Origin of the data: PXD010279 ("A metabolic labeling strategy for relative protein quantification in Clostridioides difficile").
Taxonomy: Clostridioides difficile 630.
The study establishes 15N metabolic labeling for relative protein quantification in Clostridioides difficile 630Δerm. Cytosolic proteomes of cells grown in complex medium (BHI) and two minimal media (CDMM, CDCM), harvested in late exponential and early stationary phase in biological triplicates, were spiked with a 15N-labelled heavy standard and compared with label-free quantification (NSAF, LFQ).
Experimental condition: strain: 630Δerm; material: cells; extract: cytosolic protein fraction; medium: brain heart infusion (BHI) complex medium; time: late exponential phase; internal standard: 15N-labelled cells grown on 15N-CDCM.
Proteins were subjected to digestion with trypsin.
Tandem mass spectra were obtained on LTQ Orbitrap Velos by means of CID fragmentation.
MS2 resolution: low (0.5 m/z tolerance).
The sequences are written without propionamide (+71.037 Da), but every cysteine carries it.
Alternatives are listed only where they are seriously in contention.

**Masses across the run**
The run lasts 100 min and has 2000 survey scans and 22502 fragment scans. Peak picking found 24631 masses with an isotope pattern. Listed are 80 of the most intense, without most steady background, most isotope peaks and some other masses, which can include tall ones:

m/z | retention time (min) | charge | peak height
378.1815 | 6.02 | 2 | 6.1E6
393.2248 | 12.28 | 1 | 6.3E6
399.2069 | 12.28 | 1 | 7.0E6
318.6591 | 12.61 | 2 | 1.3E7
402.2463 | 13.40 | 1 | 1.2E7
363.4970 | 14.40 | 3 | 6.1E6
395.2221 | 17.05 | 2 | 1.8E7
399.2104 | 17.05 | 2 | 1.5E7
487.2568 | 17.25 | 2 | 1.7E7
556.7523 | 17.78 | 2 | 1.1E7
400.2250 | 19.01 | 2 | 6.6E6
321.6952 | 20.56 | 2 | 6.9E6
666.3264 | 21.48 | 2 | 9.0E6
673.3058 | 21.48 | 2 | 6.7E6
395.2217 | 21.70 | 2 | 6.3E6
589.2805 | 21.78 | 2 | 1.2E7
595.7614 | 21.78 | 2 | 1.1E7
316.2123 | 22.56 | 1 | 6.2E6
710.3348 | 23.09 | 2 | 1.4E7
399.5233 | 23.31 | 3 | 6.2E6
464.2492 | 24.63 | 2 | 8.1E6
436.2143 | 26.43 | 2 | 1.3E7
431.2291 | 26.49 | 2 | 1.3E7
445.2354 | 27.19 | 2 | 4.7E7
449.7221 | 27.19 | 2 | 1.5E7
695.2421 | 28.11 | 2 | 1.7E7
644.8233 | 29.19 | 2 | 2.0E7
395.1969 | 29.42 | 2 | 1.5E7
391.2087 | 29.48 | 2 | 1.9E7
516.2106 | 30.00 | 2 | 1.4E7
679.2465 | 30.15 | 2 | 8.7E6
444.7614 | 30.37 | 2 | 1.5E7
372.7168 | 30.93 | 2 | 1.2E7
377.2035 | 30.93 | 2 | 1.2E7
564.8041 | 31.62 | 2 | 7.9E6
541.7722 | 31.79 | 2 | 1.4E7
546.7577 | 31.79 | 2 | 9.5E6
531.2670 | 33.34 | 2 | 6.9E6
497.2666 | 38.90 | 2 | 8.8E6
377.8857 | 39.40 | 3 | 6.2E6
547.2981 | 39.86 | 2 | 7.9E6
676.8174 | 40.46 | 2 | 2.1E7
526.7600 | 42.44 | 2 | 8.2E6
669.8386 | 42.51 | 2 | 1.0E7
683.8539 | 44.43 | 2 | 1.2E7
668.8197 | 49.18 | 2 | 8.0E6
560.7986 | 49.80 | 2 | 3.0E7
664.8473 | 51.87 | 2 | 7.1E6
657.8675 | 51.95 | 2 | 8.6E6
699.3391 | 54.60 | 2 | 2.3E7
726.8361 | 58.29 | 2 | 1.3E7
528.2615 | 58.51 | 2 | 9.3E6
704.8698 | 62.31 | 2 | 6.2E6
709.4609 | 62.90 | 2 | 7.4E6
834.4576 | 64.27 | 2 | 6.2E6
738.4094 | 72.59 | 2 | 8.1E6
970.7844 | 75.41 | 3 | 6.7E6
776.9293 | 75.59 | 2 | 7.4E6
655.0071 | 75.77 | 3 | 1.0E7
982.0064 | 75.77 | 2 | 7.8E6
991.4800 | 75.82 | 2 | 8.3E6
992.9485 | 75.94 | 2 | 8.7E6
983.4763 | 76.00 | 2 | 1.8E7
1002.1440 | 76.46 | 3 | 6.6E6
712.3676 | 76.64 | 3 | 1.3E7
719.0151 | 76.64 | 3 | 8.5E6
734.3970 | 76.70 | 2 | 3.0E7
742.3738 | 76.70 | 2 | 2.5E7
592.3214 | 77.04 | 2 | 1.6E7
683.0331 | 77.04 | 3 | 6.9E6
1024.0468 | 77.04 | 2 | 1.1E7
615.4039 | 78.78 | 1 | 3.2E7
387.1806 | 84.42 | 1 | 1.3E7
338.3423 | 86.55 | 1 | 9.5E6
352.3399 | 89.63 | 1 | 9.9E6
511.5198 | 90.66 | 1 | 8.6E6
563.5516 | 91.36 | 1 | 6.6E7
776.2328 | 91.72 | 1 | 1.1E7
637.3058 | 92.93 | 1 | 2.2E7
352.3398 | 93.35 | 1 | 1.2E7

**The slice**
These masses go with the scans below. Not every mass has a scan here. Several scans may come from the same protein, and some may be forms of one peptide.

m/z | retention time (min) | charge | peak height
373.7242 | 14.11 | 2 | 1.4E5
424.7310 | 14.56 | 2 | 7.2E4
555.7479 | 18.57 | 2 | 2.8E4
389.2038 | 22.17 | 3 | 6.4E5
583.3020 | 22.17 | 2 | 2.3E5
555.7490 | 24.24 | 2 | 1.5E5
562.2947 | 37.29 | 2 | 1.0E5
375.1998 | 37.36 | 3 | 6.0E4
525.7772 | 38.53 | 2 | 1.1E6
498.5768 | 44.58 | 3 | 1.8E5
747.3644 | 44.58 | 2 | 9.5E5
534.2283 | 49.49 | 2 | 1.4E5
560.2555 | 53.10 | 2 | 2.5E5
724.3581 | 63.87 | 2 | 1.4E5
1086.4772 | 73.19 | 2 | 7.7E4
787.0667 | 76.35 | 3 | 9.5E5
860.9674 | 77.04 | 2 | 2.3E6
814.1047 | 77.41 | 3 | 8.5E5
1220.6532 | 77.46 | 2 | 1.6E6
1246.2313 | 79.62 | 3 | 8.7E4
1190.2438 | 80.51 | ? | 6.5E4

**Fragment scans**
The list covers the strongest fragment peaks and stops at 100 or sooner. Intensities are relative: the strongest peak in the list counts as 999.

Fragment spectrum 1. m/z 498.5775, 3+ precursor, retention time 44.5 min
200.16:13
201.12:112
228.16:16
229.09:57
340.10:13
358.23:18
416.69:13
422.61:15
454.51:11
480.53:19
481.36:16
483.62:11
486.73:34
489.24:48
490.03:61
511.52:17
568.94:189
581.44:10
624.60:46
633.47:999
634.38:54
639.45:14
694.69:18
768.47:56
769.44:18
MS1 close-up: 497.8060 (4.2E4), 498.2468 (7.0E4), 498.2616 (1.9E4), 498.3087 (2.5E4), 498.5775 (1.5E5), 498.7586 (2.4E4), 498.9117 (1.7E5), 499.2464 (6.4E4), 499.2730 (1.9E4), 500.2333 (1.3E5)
Assignments: 490.03: y4 | 568.94: y10++ | 633.47: y11++ +E
Best candidate: NIEYAGENIEVSR
Confidence: 70%
Other possibilities: anything else (prob. 30%)
Protein: Succinate-semialdehyde dehydrogenase (NAD(P)+) (sucD, Q185L7), if the peptide is right

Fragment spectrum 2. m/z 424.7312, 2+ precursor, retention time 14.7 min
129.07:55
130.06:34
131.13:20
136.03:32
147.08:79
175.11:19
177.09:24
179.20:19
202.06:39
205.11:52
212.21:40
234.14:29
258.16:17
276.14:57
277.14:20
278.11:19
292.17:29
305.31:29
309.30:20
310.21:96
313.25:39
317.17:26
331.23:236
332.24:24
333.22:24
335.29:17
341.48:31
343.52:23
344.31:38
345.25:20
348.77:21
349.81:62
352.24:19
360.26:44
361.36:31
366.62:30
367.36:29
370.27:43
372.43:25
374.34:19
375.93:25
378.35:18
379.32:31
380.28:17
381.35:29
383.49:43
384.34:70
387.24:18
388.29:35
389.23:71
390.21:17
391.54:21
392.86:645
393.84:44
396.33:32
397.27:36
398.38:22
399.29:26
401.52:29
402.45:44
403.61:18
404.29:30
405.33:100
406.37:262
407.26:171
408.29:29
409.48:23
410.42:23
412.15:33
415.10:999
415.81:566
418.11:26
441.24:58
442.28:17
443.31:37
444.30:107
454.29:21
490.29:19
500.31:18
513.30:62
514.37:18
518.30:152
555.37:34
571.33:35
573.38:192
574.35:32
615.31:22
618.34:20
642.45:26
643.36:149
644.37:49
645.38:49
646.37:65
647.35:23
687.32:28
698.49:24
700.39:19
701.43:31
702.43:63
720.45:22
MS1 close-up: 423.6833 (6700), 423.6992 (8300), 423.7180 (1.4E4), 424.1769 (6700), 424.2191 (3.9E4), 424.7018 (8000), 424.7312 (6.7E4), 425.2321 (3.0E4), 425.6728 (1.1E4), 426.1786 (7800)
Assignments: 147.08: y1 +K | 234.14: y2 +S | 331.23: y3 +P | 444.30: y4 +I | 573.38: y5 +E | 701.43: y6 +K | 276.14: b2 +M[+15.9949]K | 405.33: b3 +E | 518.30: b4 +I | 615.31: b5 +P | 702.43: b6 +S | 313.25: y3-H2O | 555.37: y5-H2O | 415.81: prec-H2O++ | 574.35: y5 isotope
Best candidate: M[+15.9949]KEIPSK
Confidence: 99%
Other possibilities: none found
Protein: Glutamine--fructose-6-phosphate aminotransferase [isomerizing] (glmS, Q18CK9)

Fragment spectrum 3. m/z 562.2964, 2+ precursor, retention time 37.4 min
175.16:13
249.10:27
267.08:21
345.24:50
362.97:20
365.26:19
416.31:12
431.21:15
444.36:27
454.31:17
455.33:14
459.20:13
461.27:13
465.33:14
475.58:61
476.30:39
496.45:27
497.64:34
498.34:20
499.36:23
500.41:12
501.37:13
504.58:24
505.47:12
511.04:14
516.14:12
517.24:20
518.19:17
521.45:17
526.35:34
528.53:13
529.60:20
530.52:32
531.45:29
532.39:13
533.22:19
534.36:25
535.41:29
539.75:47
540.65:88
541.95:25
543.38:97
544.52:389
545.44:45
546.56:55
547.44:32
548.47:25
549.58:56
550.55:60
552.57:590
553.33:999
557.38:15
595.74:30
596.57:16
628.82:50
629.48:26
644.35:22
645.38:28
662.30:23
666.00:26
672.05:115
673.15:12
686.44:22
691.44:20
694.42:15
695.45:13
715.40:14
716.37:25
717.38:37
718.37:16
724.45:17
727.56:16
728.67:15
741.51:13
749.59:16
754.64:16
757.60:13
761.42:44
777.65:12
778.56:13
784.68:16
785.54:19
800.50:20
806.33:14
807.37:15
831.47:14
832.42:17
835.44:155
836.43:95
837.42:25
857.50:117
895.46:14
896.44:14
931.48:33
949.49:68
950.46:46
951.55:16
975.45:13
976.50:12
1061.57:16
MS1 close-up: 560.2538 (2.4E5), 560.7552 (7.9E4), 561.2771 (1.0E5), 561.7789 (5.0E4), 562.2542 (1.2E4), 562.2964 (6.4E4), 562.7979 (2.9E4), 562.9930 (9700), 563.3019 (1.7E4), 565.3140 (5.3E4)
Assignments: 345.24: y3 +AVR | 444.36: y4 +V | 686.44: y6 +EL | 857.50: y8 +GN | 267.08: b2 +EH | 949.49: b9 | 249.10: b2-H2O | 662.30: b6-H2O | 761.42: b7-H2O | 931.48: b9-H2O | 553.33: prec-H2O++ | 950.46: b9 isotope
Best candidate: EHGNELVAVR
Confidence: 99%
Other possibilities: none found
Protein: Glutamine--fructose-6-phosphate aminotransferase [isomerizing] (glmS, Q18CK9)

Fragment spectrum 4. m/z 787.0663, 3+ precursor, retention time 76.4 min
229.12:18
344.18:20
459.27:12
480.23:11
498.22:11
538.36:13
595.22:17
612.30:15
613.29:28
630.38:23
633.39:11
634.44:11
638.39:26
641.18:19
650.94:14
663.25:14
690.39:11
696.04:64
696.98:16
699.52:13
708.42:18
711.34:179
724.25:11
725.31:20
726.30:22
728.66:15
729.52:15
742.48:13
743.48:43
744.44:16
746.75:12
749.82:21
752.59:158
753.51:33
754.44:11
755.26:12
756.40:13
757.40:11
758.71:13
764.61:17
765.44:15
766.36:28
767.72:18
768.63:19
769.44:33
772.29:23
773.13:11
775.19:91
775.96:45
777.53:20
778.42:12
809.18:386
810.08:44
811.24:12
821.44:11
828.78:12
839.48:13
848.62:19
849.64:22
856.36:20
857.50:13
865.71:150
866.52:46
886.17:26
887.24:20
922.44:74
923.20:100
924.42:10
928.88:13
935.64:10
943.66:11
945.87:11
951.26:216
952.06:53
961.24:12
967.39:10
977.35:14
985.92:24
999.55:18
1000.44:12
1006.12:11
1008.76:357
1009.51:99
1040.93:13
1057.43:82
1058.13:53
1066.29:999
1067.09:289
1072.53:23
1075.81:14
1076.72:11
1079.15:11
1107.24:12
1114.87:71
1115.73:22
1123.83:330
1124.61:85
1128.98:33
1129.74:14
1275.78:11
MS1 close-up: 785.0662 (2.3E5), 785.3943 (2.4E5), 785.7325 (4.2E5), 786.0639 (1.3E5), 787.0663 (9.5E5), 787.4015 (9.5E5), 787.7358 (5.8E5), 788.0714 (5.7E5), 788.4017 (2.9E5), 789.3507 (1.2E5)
Assignments: 638.39: y11++ | 696.04: y12++ +D | 752.59: y13++ +L | 809.18: y14++ +I | 865.71: y15++ +I | 922.44: y16++ +N | 951.26: y17++ +G | 1008.76: y18++ +N[+0.9840] | 1066.29: y19++ +D | 711.34: y19+++ | 1123.83: y20++ +D | 630.38: b6 | 856.36: b8 +II | 985.92: b18++ | 613.29: b6-NH3 | 725.31: b7-H2O | 726.30: b7-NH3 | 857.50: b8 isotope
Best candidate: LDDN[+0.9840]GNIILDSINISKEDLEK
Confidence: 95%
Other possibilities: none found
Protein: Glutamine--fructose-6-phosphate aminotransferase [isomerizing] (glmS, Q18CK9)

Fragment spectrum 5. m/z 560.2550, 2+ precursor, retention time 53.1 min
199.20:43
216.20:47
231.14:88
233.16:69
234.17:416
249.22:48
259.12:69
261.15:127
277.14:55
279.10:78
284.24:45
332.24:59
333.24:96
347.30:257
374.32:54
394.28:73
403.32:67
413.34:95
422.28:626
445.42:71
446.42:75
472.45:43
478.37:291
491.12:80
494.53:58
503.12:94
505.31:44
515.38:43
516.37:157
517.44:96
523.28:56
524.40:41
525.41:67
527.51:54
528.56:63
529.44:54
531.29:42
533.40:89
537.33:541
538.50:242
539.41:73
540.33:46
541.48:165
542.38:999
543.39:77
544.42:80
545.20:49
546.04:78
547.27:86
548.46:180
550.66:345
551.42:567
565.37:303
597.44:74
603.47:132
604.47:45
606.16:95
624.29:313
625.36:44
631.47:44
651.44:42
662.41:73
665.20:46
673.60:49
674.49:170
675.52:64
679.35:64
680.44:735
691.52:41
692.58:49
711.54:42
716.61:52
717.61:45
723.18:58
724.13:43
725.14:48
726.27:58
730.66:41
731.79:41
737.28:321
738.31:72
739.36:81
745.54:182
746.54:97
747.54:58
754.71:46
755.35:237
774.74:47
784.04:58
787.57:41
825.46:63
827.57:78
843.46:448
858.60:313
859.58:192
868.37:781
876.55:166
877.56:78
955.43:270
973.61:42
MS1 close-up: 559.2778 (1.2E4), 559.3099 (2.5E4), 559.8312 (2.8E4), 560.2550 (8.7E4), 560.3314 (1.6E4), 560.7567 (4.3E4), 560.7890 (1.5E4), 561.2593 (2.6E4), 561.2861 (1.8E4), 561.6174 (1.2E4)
Assignments: 234.17: y2 +SK | 347.30: y3 +I | 478.37: y4 +M | 565.37: y5 +S | 680.44: y6 +D | 843.46: y7 +Y | 277.14: b2 +EF | 216.20: y2-H2O | 547.27: y5-H2O | 662.41: y6-H2O | 825.46: y7-H2O | 413.34: y7-H2O++ | 259.12: b2-H2O | 537.33: b4-H2O | 624.29: b5-H2O | 755.35: b6-H2O | 868.37: b7-H2O | 955.43: b8-H2O | 249.22: a2 | 422.28: y7++ or b3-H2O | 551.42: prec-H2O++ | 538.50: b4-H2O isotope | 625.36: b5-H2O isotope
Best candidate: EFYDSMISK
Confidence: 99%
Other possibilities: none found
Protein: Glutamine--fructose-6-phosphate aminotransferase [isomerizing] (glmS, Q18CK9)

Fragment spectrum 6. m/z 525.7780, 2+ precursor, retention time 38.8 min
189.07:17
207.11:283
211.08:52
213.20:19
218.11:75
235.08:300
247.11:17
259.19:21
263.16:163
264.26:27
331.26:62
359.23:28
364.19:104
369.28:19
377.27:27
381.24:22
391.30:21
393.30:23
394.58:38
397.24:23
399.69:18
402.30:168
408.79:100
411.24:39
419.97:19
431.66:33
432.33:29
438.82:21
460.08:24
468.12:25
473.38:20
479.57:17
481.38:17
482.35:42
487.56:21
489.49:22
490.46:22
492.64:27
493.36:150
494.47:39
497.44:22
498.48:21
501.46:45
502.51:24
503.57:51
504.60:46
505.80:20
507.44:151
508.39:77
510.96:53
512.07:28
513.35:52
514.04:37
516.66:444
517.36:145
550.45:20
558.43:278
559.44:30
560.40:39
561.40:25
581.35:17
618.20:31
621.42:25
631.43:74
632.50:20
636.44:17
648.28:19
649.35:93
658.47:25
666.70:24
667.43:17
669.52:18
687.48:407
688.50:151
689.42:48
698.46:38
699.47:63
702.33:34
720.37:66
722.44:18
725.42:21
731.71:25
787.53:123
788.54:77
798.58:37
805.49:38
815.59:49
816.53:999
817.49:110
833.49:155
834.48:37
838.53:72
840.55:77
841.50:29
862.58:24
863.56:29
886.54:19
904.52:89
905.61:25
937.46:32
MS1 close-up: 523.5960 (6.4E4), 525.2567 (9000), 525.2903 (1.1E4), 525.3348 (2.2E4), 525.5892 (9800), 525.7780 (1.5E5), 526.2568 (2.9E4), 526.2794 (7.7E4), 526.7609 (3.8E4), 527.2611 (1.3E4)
Assignments: 331.26: y3 +IAK | 402.30: y4 +A | 501.46: y5 +V | 558.43: y6 +G | 687.48: y7 +E | 816.53: y8 +E | 408.79: y8++ | 235.08: b2 +SF | 364.19: b3 +E | 493.36: b4 +E | 649.35: b6 +GV | 720.37: b7 +A | 833.49: b8 +I | 904.52: b9 +A | 798.58: y8-H2O | 631.43: b6-H2O | 702.33: b7-H2O | 207.11: a2 | 516.66: prec-H2O++ | 494.47: b4 isotope | 559.44: y6 isotope | 632.50: b6-H2O isotope | 688.50: y7 isotope | 817.49: y8 isotope | 834.48: b8 isotope | 905.61: b9 isotope
Best candidate: SFEEGVAIAK
Confidence: 99%
Other possibilities: none found
Protein: Succinate-semialdehyde dehydrogenase (NAD(P)+) (sucD, Q185L7)

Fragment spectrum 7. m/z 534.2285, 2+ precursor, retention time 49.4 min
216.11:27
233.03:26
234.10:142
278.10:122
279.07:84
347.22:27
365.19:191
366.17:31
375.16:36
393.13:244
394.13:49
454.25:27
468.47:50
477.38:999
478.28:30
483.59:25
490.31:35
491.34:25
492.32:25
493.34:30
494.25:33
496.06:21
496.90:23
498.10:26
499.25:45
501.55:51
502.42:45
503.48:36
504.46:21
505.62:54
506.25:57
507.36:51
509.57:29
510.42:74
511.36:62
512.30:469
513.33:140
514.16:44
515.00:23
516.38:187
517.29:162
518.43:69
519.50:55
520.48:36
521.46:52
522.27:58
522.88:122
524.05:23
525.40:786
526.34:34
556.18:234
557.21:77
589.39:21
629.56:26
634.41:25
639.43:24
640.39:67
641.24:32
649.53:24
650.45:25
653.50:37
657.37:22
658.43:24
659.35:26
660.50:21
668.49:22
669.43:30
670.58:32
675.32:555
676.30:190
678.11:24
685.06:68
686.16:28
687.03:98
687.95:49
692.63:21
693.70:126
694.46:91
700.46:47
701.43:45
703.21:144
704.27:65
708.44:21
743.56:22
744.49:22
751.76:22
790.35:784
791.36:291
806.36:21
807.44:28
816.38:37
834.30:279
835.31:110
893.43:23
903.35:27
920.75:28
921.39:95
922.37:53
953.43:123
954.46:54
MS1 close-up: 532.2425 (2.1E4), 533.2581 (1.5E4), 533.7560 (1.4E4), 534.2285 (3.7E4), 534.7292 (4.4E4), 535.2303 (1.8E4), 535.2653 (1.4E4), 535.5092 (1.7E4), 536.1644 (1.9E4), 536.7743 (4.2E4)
Assignments: 234.10: y2 +SK | 365.19: y3 +M | 512.30: y4 +F | 675.32: y5 +Y | 790.35: y6 +D | 953.43: y7 +Y | 477.38: y7++ | 278.10: b3 +GGY | 393.13: b4 +D | 556.18: b5 +Y | 703.21: b6 +F | 834.30: b7 +M | 921.39: b8 +S | 216.11: y2-H2O | 347.22: y3-H2O | 494.25: y4-H2O | 375.16: b4-H2O | 816.38: b7-H2O | 903.35: b8-H2O | 525.40: prec-H2O++ | 366.17: y3 isotope | 394.13: b4 isotope | 513.33: y4 isotope | 557.21: b5 isotope | 676.30: y5 isotope | 704.27: b6 isotope | 791.36: y6 isotope | 835.31: b7 isotope | 922.37: b8 isotope | 954.46: y7 isotope
Best candidate: GGYDYFMSK
Confidence: 99%
Other possibilities: none found
Protein: Glutamine--fructose-6-phosphate aminotransferase [isomerizing] (glmS, Q18CK9)

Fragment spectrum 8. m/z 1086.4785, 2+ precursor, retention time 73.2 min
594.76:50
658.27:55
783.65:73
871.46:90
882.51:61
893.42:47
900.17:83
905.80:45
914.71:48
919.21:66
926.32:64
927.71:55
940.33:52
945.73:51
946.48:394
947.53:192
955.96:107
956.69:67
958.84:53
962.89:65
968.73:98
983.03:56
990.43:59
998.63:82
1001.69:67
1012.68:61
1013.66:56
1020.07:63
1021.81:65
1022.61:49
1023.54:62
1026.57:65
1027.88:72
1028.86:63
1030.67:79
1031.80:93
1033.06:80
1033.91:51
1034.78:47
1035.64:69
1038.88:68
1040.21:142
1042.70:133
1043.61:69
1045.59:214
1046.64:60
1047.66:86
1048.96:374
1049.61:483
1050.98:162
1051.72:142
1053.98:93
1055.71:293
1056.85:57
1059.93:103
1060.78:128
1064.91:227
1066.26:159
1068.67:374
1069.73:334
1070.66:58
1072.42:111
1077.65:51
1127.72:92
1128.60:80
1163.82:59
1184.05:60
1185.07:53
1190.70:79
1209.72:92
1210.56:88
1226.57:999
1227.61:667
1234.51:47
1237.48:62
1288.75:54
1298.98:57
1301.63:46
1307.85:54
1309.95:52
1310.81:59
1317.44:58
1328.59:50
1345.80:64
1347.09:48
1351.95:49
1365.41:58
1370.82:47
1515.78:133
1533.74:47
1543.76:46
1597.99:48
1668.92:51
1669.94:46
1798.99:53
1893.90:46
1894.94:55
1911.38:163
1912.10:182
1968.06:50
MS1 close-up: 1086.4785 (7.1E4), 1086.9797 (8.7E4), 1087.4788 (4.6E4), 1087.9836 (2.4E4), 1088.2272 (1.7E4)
Assignments: 946.48: y8 | 1045.59: y9 +V | 1288.75: y11 +NE | 658.27: b5 | 998.63: b8 +PEN | 1127.72: b9 +E | 1226.57: b10 +V | 1668.92: b14 | 1209.72: b10-NH3 | 1893.90: b16-NH3 | 947.53: y8 isotope | 1046.64: y9 isotope | 1128.60: b9 isotope | 1210.56: b10-NH3 isotope | 1227.61: b10 isotope | 1669.94: b14 isotope | 1894.94: b16-NH3 isotope
Best candidate: IAYYM[+15.9949]PENEVPTDEELWG
Confidence: 85%
Other possibilities: anything else (prob. 15%)
Protein: Succinate-semialdehyde dehydrogenase (NAD(P)+) (sucD, Q185L7)

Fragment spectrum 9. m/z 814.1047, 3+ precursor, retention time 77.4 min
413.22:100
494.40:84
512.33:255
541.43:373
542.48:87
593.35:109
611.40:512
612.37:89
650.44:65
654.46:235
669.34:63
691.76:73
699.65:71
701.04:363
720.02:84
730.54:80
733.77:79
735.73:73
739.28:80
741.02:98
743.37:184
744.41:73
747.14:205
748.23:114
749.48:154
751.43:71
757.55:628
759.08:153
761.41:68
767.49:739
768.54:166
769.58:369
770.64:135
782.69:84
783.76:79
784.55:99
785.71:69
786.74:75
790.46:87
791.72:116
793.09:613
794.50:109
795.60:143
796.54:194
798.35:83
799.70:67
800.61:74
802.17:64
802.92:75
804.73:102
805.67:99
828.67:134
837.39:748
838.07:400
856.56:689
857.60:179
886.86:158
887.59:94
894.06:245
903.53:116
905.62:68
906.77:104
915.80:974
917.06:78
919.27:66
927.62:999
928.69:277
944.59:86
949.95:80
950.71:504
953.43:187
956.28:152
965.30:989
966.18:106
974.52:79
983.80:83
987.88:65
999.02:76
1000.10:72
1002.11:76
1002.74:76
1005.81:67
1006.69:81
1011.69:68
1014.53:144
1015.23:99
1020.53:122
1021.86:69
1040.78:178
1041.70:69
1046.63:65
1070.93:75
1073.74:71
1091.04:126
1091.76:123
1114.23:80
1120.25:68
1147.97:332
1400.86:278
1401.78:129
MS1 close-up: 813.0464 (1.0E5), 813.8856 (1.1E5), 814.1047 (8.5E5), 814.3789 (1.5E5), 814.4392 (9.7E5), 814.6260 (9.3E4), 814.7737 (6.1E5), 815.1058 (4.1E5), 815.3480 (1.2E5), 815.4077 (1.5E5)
Assignments: 541.43: y5 | 654.46: y6 +I | 769.58: y7 +D | 856.56: y8 +S | 927.62: y9 +A | 1040.78: y10 +I | 837.39: y16++ | 915.80: y18++ +GV | 965.30: y19++ +V | 1014.53: y20++ +V | 413.22: b4 | 512.33: b5 +V | 611.40: b6 +V | 767.49: b8 +GV | 953.43: b10 +GE | 1400.86: b14 | 701.04: b14++ | 757.55: b15++ +I | 793.09: b16++ +A | 894.06: b18++ +SD | 950.71: b19++ +I | 999.02: b20++ +P | 1091.04: b22++ +AL | 1147.97: b23++ +L | 751.43: y7-H2O | 828.67: y16-H2O++ | 494.40: b5-H2O | 593.35: b6-H2O | 650.44: b7-H2O | 749.48: b8-H2O | 796.54: a9 | 542.48: y5 isotope | 612.37: b6 isotope | 768.54: b8 isotope | 770.64: y7 isotope | 857.60: y8 isotope | 928.69: y9 isotope | 1041.70: y10 isotope | 1401.78: b14 isotope
Best candidate: DSPLVVGVGEGENFIASDIPALLK
Confidence: 99%
Other possibilities: none found
Protein: Glutamine--fructose-6-phosphate aminotransferase [isomerizing] (glmS, Q18CK9)

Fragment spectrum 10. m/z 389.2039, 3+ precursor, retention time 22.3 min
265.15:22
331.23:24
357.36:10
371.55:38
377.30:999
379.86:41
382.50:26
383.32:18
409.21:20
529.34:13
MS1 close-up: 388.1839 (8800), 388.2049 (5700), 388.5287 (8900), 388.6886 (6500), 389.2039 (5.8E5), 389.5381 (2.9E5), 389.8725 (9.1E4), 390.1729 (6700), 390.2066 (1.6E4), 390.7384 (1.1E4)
Assignments: 331.23: y3 +GVR | 529.34: y5 +PT | 265.15: y5++
Best candidate: EIHEQPTGVR
Confidence: 90%
Other possibilities: none found
Protein: Glutamine--fructose-6-phosphate aminotransferase [isomerizing] (glmS, Q18CK9)

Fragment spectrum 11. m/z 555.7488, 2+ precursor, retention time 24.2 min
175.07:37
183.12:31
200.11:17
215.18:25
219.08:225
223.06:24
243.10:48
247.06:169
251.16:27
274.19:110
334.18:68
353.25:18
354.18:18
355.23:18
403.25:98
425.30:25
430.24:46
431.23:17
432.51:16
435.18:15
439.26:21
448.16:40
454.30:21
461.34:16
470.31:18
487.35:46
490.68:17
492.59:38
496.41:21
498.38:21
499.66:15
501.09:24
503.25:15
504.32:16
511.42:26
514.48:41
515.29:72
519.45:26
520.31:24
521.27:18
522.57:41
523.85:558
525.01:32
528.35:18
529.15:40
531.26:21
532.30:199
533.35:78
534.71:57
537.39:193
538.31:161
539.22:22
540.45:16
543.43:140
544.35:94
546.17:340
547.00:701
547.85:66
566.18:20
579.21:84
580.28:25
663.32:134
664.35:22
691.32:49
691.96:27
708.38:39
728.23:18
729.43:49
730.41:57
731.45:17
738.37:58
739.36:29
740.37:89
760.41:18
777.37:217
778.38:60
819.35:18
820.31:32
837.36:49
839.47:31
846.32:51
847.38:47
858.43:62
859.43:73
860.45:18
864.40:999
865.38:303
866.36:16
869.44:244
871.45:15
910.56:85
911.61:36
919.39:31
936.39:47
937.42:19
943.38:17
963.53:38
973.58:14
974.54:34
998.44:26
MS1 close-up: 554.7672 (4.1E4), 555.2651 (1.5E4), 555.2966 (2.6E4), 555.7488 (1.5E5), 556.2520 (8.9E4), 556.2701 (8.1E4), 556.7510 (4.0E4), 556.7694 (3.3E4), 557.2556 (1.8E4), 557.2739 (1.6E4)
Assignments: 175.07: y1 +R | 274.19: y2 +V | 403.25: y3 +E | 532.30: y4 +E | 663.32: y5 +M | 777.37: y6 +N | 864.40: y7 +S | 963.53: y8 +V | 247.06: b2 +M[+15.9949]V | 334.18: b3 +S | 448.16: b4 +N | 579.21: b5 +M | 708.38: b6 +E | 837.36: b7 +E | 936.39: b8 +V | 515.29: y4-NH3 | 846.32: y7-H2O | 430.24: b4-H2O | 691.32: b6-NH3 | 820.31: b7-NH3 | 919.39: b8-NH3 | 219.08: a2 | 547.00: prec-H2O++ | 533.35: y4 isotope | 580.28: b5 isotope | 664.35: y5 isotope | 778.38: y6 isotope | 865.38: y7 isotope | 937.42: b8 isotope
Best candidate: M[+15.9949]VSNMEEVR
Confidence: 99%
Other possibilities: none found
Protein: Glutamine--fructose-6-phosphate aminotransferase [isomerizing] (glmS, Q18CK9)

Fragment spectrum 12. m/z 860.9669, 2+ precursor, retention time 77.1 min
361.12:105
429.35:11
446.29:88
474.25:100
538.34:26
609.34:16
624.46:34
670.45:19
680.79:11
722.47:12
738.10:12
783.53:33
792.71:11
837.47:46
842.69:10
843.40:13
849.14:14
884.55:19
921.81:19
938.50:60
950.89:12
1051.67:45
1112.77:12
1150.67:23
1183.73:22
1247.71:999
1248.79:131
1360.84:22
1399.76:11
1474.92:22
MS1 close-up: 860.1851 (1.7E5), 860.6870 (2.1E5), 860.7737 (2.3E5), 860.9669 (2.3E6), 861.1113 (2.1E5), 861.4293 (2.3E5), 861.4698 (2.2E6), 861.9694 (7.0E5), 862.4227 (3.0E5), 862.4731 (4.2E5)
Assignments: 538.34: y4 | 609.34: y5 +A | 722.47: y6 +I | 837.47: y7 +D | 938.50: y8 +T | 1051.67: y9 +I | 1150.67: y10 +V | 1247.71: y11 +P | 624.46: y11++ | 1360.84: y12 +I | 1474.92: y13 +N | 361.12: b3 +FVN | 474.25: b4 +I | 670.45: b6 +PV | 783.53: b7 +I | 884.55: b8 +T | 1112.77: b10 +DI | 1183.73: b11 +A | 1399.76: b13 +SE | 446.29: a4 | 1248.79: y11 isotope
Best candidate: FVNIPVITDIASEFR
Confidence: 99%
Other possibilities: none found
Protein: Glutamine--fructose-6-phosphate aminotransferase [isomerizing] (glmS, Q18CK9)

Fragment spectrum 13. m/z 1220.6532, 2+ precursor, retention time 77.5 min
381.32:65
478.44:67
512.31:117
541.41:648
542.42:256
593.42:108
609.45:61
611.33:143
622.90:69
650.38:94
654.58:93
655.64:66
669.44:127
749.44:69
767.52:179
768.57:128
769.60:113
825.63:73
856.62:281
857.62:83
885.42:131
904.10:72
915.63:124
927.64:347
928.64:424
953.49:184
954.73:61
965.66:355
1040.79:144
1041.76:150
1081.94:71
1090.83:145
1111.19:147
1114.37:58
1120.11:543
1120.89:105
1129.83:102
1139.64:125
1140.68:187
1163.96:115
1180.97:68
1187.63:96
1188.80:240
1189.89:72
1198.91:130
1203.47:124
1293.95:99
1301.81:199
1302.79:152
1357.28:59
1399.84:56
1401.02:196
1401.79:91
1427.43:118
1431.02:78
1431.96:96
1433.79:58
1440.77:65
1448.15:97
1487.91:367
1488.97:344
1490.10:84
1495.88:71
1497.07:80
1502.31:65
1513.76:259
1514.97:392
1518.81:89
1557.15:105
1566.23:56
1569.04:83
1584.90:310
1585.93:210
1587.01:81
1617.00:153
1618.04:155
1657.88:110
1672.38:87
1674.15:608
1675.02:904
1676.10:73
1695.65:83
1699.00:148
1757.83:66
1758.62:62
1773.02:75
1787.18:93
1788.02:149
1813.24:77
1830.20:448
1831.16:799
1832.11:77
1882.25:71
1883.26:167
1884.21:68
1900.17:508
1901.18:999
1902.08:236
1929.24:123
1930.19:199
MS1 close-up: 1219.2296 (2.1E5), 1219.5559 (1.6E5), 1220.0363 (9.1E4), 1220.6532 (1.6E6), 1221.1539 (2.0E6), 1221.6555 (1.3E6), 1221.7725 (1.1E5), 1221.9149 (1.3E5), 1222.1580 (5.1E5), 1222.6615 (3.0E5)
Same neutral mass as scan 9, in a different charge state and at about the same time. Recurring here: scan 9's b8, b10, y5, y6, y8, y9, y10 and y18++.
Assignments: 541.41: y5 | 654.58: y6 +I | 856.62: y8 +SD | 927.64: y9 +A | 1040.79: y10 +I | 1187.63: y11 +F | 1301.81: y12 +N | 1431.02: y13 +E | 1487.91: y14 +G | 1617.00: y15 +E | 1674.15: y16 +G | 1773.02: y17 +V | 1830.20: y18 +G | 915.63: y18++ | 1929.24: y19 +V | 1120.11: y22++ +PLV | 512.31: b5 | 611.33: b6 +V | 767.52: b8 +GV | 953.49: b10 +GE | 1139.64: b12 +GE | 1513.76: b15 +NFI | 1584.90: b16 +A | 1900.17: b19 +SDI | 593.42: b6-H2O | 650.38: b7-H2O | 749.44: b8-H2O | 1495.88: b15-H2O | 542.42: y5 isotope | 857.62: y8 isotope | 1302.79: y12 isotope | 1488.97: y14 isotope | 1585.93: b16 isotope | 1618.04: y15 isotope
Best candidate: DSPLVVGVGEGENFIASDIPALLK
Confidence: 99%
Other possibilities: none found
Protein: Glutamine--fructose-6-phosphate aminotransferase [isomerizing] (glmS, Q18CK9)

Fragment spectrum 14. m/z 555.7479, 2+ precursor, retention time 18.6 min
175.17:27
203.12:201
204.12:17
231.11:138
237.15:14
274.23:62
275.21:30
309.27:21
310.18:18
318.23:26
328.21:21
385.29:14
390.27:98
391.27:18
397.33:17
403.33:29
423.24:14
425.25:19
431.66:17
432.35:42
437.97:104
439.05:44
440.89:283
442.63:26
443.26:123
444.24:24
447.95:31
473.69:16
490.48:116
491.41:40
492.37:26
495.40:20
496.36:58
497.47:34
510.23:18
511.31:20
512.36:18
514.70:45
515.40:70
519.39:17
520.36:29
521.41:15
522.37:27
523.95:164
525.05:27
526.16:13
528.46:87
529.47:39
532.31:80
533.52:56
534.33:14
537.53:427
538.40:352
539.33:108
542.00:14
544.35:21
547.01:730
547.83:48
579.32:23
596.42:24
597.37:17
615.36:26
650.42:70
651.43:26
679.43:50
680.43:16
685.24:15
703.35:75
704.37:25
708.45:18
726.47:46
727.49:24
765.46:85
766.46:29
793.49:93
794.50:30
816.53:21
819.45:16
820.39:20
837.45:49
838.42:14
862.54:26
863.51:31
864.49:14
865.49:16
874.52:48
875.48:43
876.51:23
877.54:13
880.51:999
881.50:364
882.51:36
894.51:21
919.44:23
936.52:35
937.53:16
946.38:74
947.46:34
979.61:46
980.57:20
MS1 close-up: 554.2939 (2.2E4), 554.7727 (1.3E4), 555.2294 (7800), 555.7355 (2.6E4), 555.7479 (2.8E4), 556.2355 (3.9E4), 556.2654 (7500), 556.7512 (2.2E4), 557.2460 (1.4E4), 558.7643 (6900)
The same precursor as scan 11, but 6 min earlier. A modification may sit on another residue here, which would move the fragments between the two sites. Recurring here: scan 11's b5, b7, b8, y1, y2, y3 and y4.
Assignments: 175.17: y1 +R | 274.23: y2 +V | 403.33: y3 +E | 532.31: y4 +E | 679.43: y5 +M[+15.9949] | 793.49: y6 +N | 880.51: y7 +S | 440.89: y7++ | 490.48: y8++ +V | 231.11: b2 +MV | 318.23: b3 +S | 579.32: b5 +NM[+15.9949] | 837.45: b7 +EE | 936.52: b8 +V | 820.39: b7-NH3 | 919.44: b8-NH3 | 203.12: a2 | 547.01: prec-H2O++ | 680.43: y5 isotope | 794.50: y6 isotope | 838.42: b7 isotope | 881.50: y7 isotope | 937.53: b8 isotope
Best candidate: MVSNM[+15.9949]EEVR
Confidence: 99%
Other possibilities: none found
Protein: Glutamine--fructose-6-phosphate aminotransferase [isomerizing] (glmS, Q18CK9)

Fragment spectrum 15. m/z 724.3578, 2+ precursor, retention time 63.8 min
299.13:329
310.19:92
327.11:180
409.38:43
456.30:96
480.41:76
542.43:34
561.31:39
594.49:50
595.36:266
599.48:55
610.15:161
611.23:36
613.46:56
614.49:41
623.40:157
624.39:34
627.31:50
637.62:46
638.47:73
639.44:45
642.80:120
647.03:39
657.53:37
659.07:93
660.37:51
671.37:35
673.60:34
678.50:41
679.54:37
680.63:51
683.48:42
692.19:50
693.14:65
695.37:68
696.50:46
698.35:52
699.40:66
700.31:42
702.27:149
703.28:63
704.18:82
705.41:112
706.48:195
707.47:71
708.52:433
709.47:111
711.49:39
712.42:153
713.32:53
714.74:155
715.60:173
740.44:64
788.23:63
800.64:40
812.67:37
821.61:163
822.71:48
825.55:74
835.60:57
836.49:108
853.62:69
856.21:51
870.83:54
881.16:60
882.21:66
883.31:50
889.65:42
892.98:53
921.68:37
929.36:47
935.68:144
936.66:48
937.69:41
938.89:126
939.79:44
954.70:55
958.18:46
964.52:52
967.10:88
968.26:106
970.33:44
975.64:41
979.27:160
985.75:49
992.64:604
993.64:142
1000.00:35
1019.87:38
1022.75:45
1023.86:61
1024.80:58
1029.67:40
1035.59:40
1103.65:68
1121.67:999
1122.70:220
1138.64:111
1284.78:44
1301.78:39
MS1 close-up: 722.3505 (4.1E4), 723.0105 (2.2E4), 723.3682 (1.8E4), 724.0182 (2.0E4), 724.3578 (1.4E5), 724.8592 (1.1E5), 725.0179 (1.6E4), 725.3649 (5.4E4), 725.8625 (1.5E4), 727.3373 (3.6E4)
Assignments: 310.19: y2 +YK | 409.38: y3 +V | 480.41: y4 +A | 595.36: y5 +D | 708.52: y6 +L | 821.61: y7 +L | 935.68: y8 +N | 992.64: y9 +G | 1121.67: y10 +E | 327.11: b2 +YY | 456.30: b3 +E | 627.31: b5 +GN | 740.44: b6 +L | 853.62: b7 +L | 1138.64: b10 +DAV | 1301.78: b11 +Y | 975.64: y9-NH3 | 1103.65: y10-H2O | 610.15: b5-NH3 | 836.49: b7-NH3 | 299.13: a2 | 712.42: a6 | 825.55: a7 | 715.60: prec-H2O++ | 611.23: b5-NH3 isotope | 709.47: y6 isotope | 822.71: y7 isotope | 936.66: y8 isotope | 993.64: y9 isotope | 1122.70: y10 isotope
Best candidate: YYEGNLLDAVYK
Confidence: 99%
Other possibilities: none found
Protein: Glutamine--fructose-6-phosphate aminotransferase [isomerizing] (glmS, Q18CK9)

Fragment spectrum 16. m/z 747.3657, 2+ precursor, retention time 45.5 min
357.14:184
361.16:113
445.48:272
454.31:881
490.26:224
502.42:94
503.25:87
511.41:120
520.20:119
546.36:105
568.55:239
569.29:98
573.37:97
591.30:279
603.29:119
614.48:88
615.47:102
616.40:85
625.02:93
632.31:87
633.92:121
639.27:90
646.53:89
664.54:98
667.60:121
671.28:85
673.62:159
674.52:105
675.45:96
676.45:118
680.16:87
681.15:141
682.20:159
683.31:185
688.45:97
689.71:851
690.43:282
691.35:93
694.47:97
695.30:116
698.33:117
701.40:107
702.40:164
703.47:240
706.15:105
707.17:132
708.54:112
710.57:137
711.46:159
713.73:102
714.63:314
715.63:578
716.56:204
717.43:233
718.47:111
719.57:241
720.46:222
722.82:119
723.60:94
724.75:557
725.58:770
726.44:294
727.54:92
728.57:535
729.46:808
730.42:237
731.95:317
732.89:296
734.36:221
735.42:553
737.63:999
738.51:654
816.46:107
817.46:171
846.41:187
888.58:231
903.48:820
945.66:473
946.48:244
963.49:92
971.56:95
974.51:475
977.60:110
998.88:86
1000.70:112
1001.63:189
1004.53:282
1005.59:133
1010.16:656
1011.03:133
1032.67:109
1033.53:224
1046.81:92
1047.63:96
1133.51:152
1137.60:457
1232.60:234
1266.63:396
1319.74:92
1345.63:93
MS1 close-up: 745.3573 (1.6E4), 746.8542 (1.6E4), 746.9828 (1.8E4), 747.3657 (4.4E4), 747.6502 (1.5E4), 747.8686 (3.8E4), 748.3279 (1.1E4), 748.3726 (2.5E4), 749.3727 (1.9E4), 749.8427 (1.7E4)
Assignments: 361.16: y3 +VSR | 490.26: y4 +E | 603.29: y5 +I | 717.43: y6 +N | 846.41: y7 +E | 903.48: y8 +G | 974.51: y9 +A | 1137.60: y10 +Y | 569.29: y10++ | 1266.63: y11 +E | 633.92: y11++ | 690.43: y12++ +I | 357.14: b3 +NIE | 520.20: b4 +Y | 591.30: b5 +A | 1004.53: b9 | 1133.51: b10 +E | 1232.60: b11 +V | 573.37: b5-H2O | 718.47: y6 isotope | 1005.59: b9 isotope
Best candidate: NIEYAGENIEVSR
Confidence: 99%
Other possibilities: none found
Protein: Succinate-semialdehyde dehydrogenase (NAD(P)+) (sucD, Q185L7)

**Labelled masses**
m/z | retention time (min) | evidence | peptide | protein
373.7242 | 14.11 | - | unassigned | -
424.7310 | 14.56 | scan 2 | M[+15.9949]KEIPSK | glmS
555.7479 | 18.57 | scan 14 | MVSNM[+15.9949]EEVR | glmS
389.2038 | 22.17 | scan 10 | EIHEQPTGVR | glmS
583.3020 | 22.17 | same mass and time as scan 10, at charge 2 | EIHEQPTGVR | glmS
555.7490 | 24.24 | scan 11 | M[+15.9949]VSNMEEVR | glmS
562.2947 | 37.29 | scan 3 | EHGNELVAVR | glmS
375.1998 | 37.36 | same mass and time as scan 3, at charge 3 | EHGNELVAVR | glmS
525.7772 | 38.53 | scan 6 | SFEEGVAIAK | sucD
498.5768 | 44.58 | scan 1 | NIEYAGENIEVSR (uncertain) | sucD, if the peptide is right
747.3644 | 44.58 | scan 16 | NIEYAGENIEVSR | sucD
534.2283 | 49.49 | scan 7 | GGYDYFMSK | glmS
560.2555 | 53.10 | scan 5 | EFYDSMISK | glmS
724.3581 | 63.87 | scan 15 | YYEGNLLDAVYK | glmS
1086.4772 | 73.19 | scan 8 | IAYYM[+15.9949]PENEVPTDEELWG | sucD
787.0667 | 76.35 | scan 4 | LDDN[+0.9840]GNIILDSINISKEDLEK | glmS
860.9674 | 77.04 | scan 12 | FVNIPVITDIASEFR | glmS
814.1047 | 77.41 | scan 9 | DSPLVVGVGEGENFIASDIPALLK | glmS
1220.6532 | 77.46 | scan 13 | DSPLVVGVGEGENFIASDIPALLK | glmS
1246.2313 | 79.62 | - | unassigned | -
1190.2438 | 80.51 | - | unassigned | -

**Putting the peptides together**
- Scans 2, 3, 4, 5, 7, 9, 10, 11, 12, 13, 14 and 15: 10 peptides of Glutamine--fructose-6-phosphate aminotransferase [isomerizing] (glmS, Q18CK9). These scans cover residues 138-149, 166-175, 177-200, 248-266, 273-293, 319-333, 430-445 and 531-539 of its 610 residues.
- Scans 6, 8 and 16: 3 peptides of Succinate-semialdehyde dehydrogenase (NAD(P)+) (sucD, Q185L7). These scans cover residues 354-363, 384-396 and 446-463 of its 463 residues. Scan 1 may belong here too.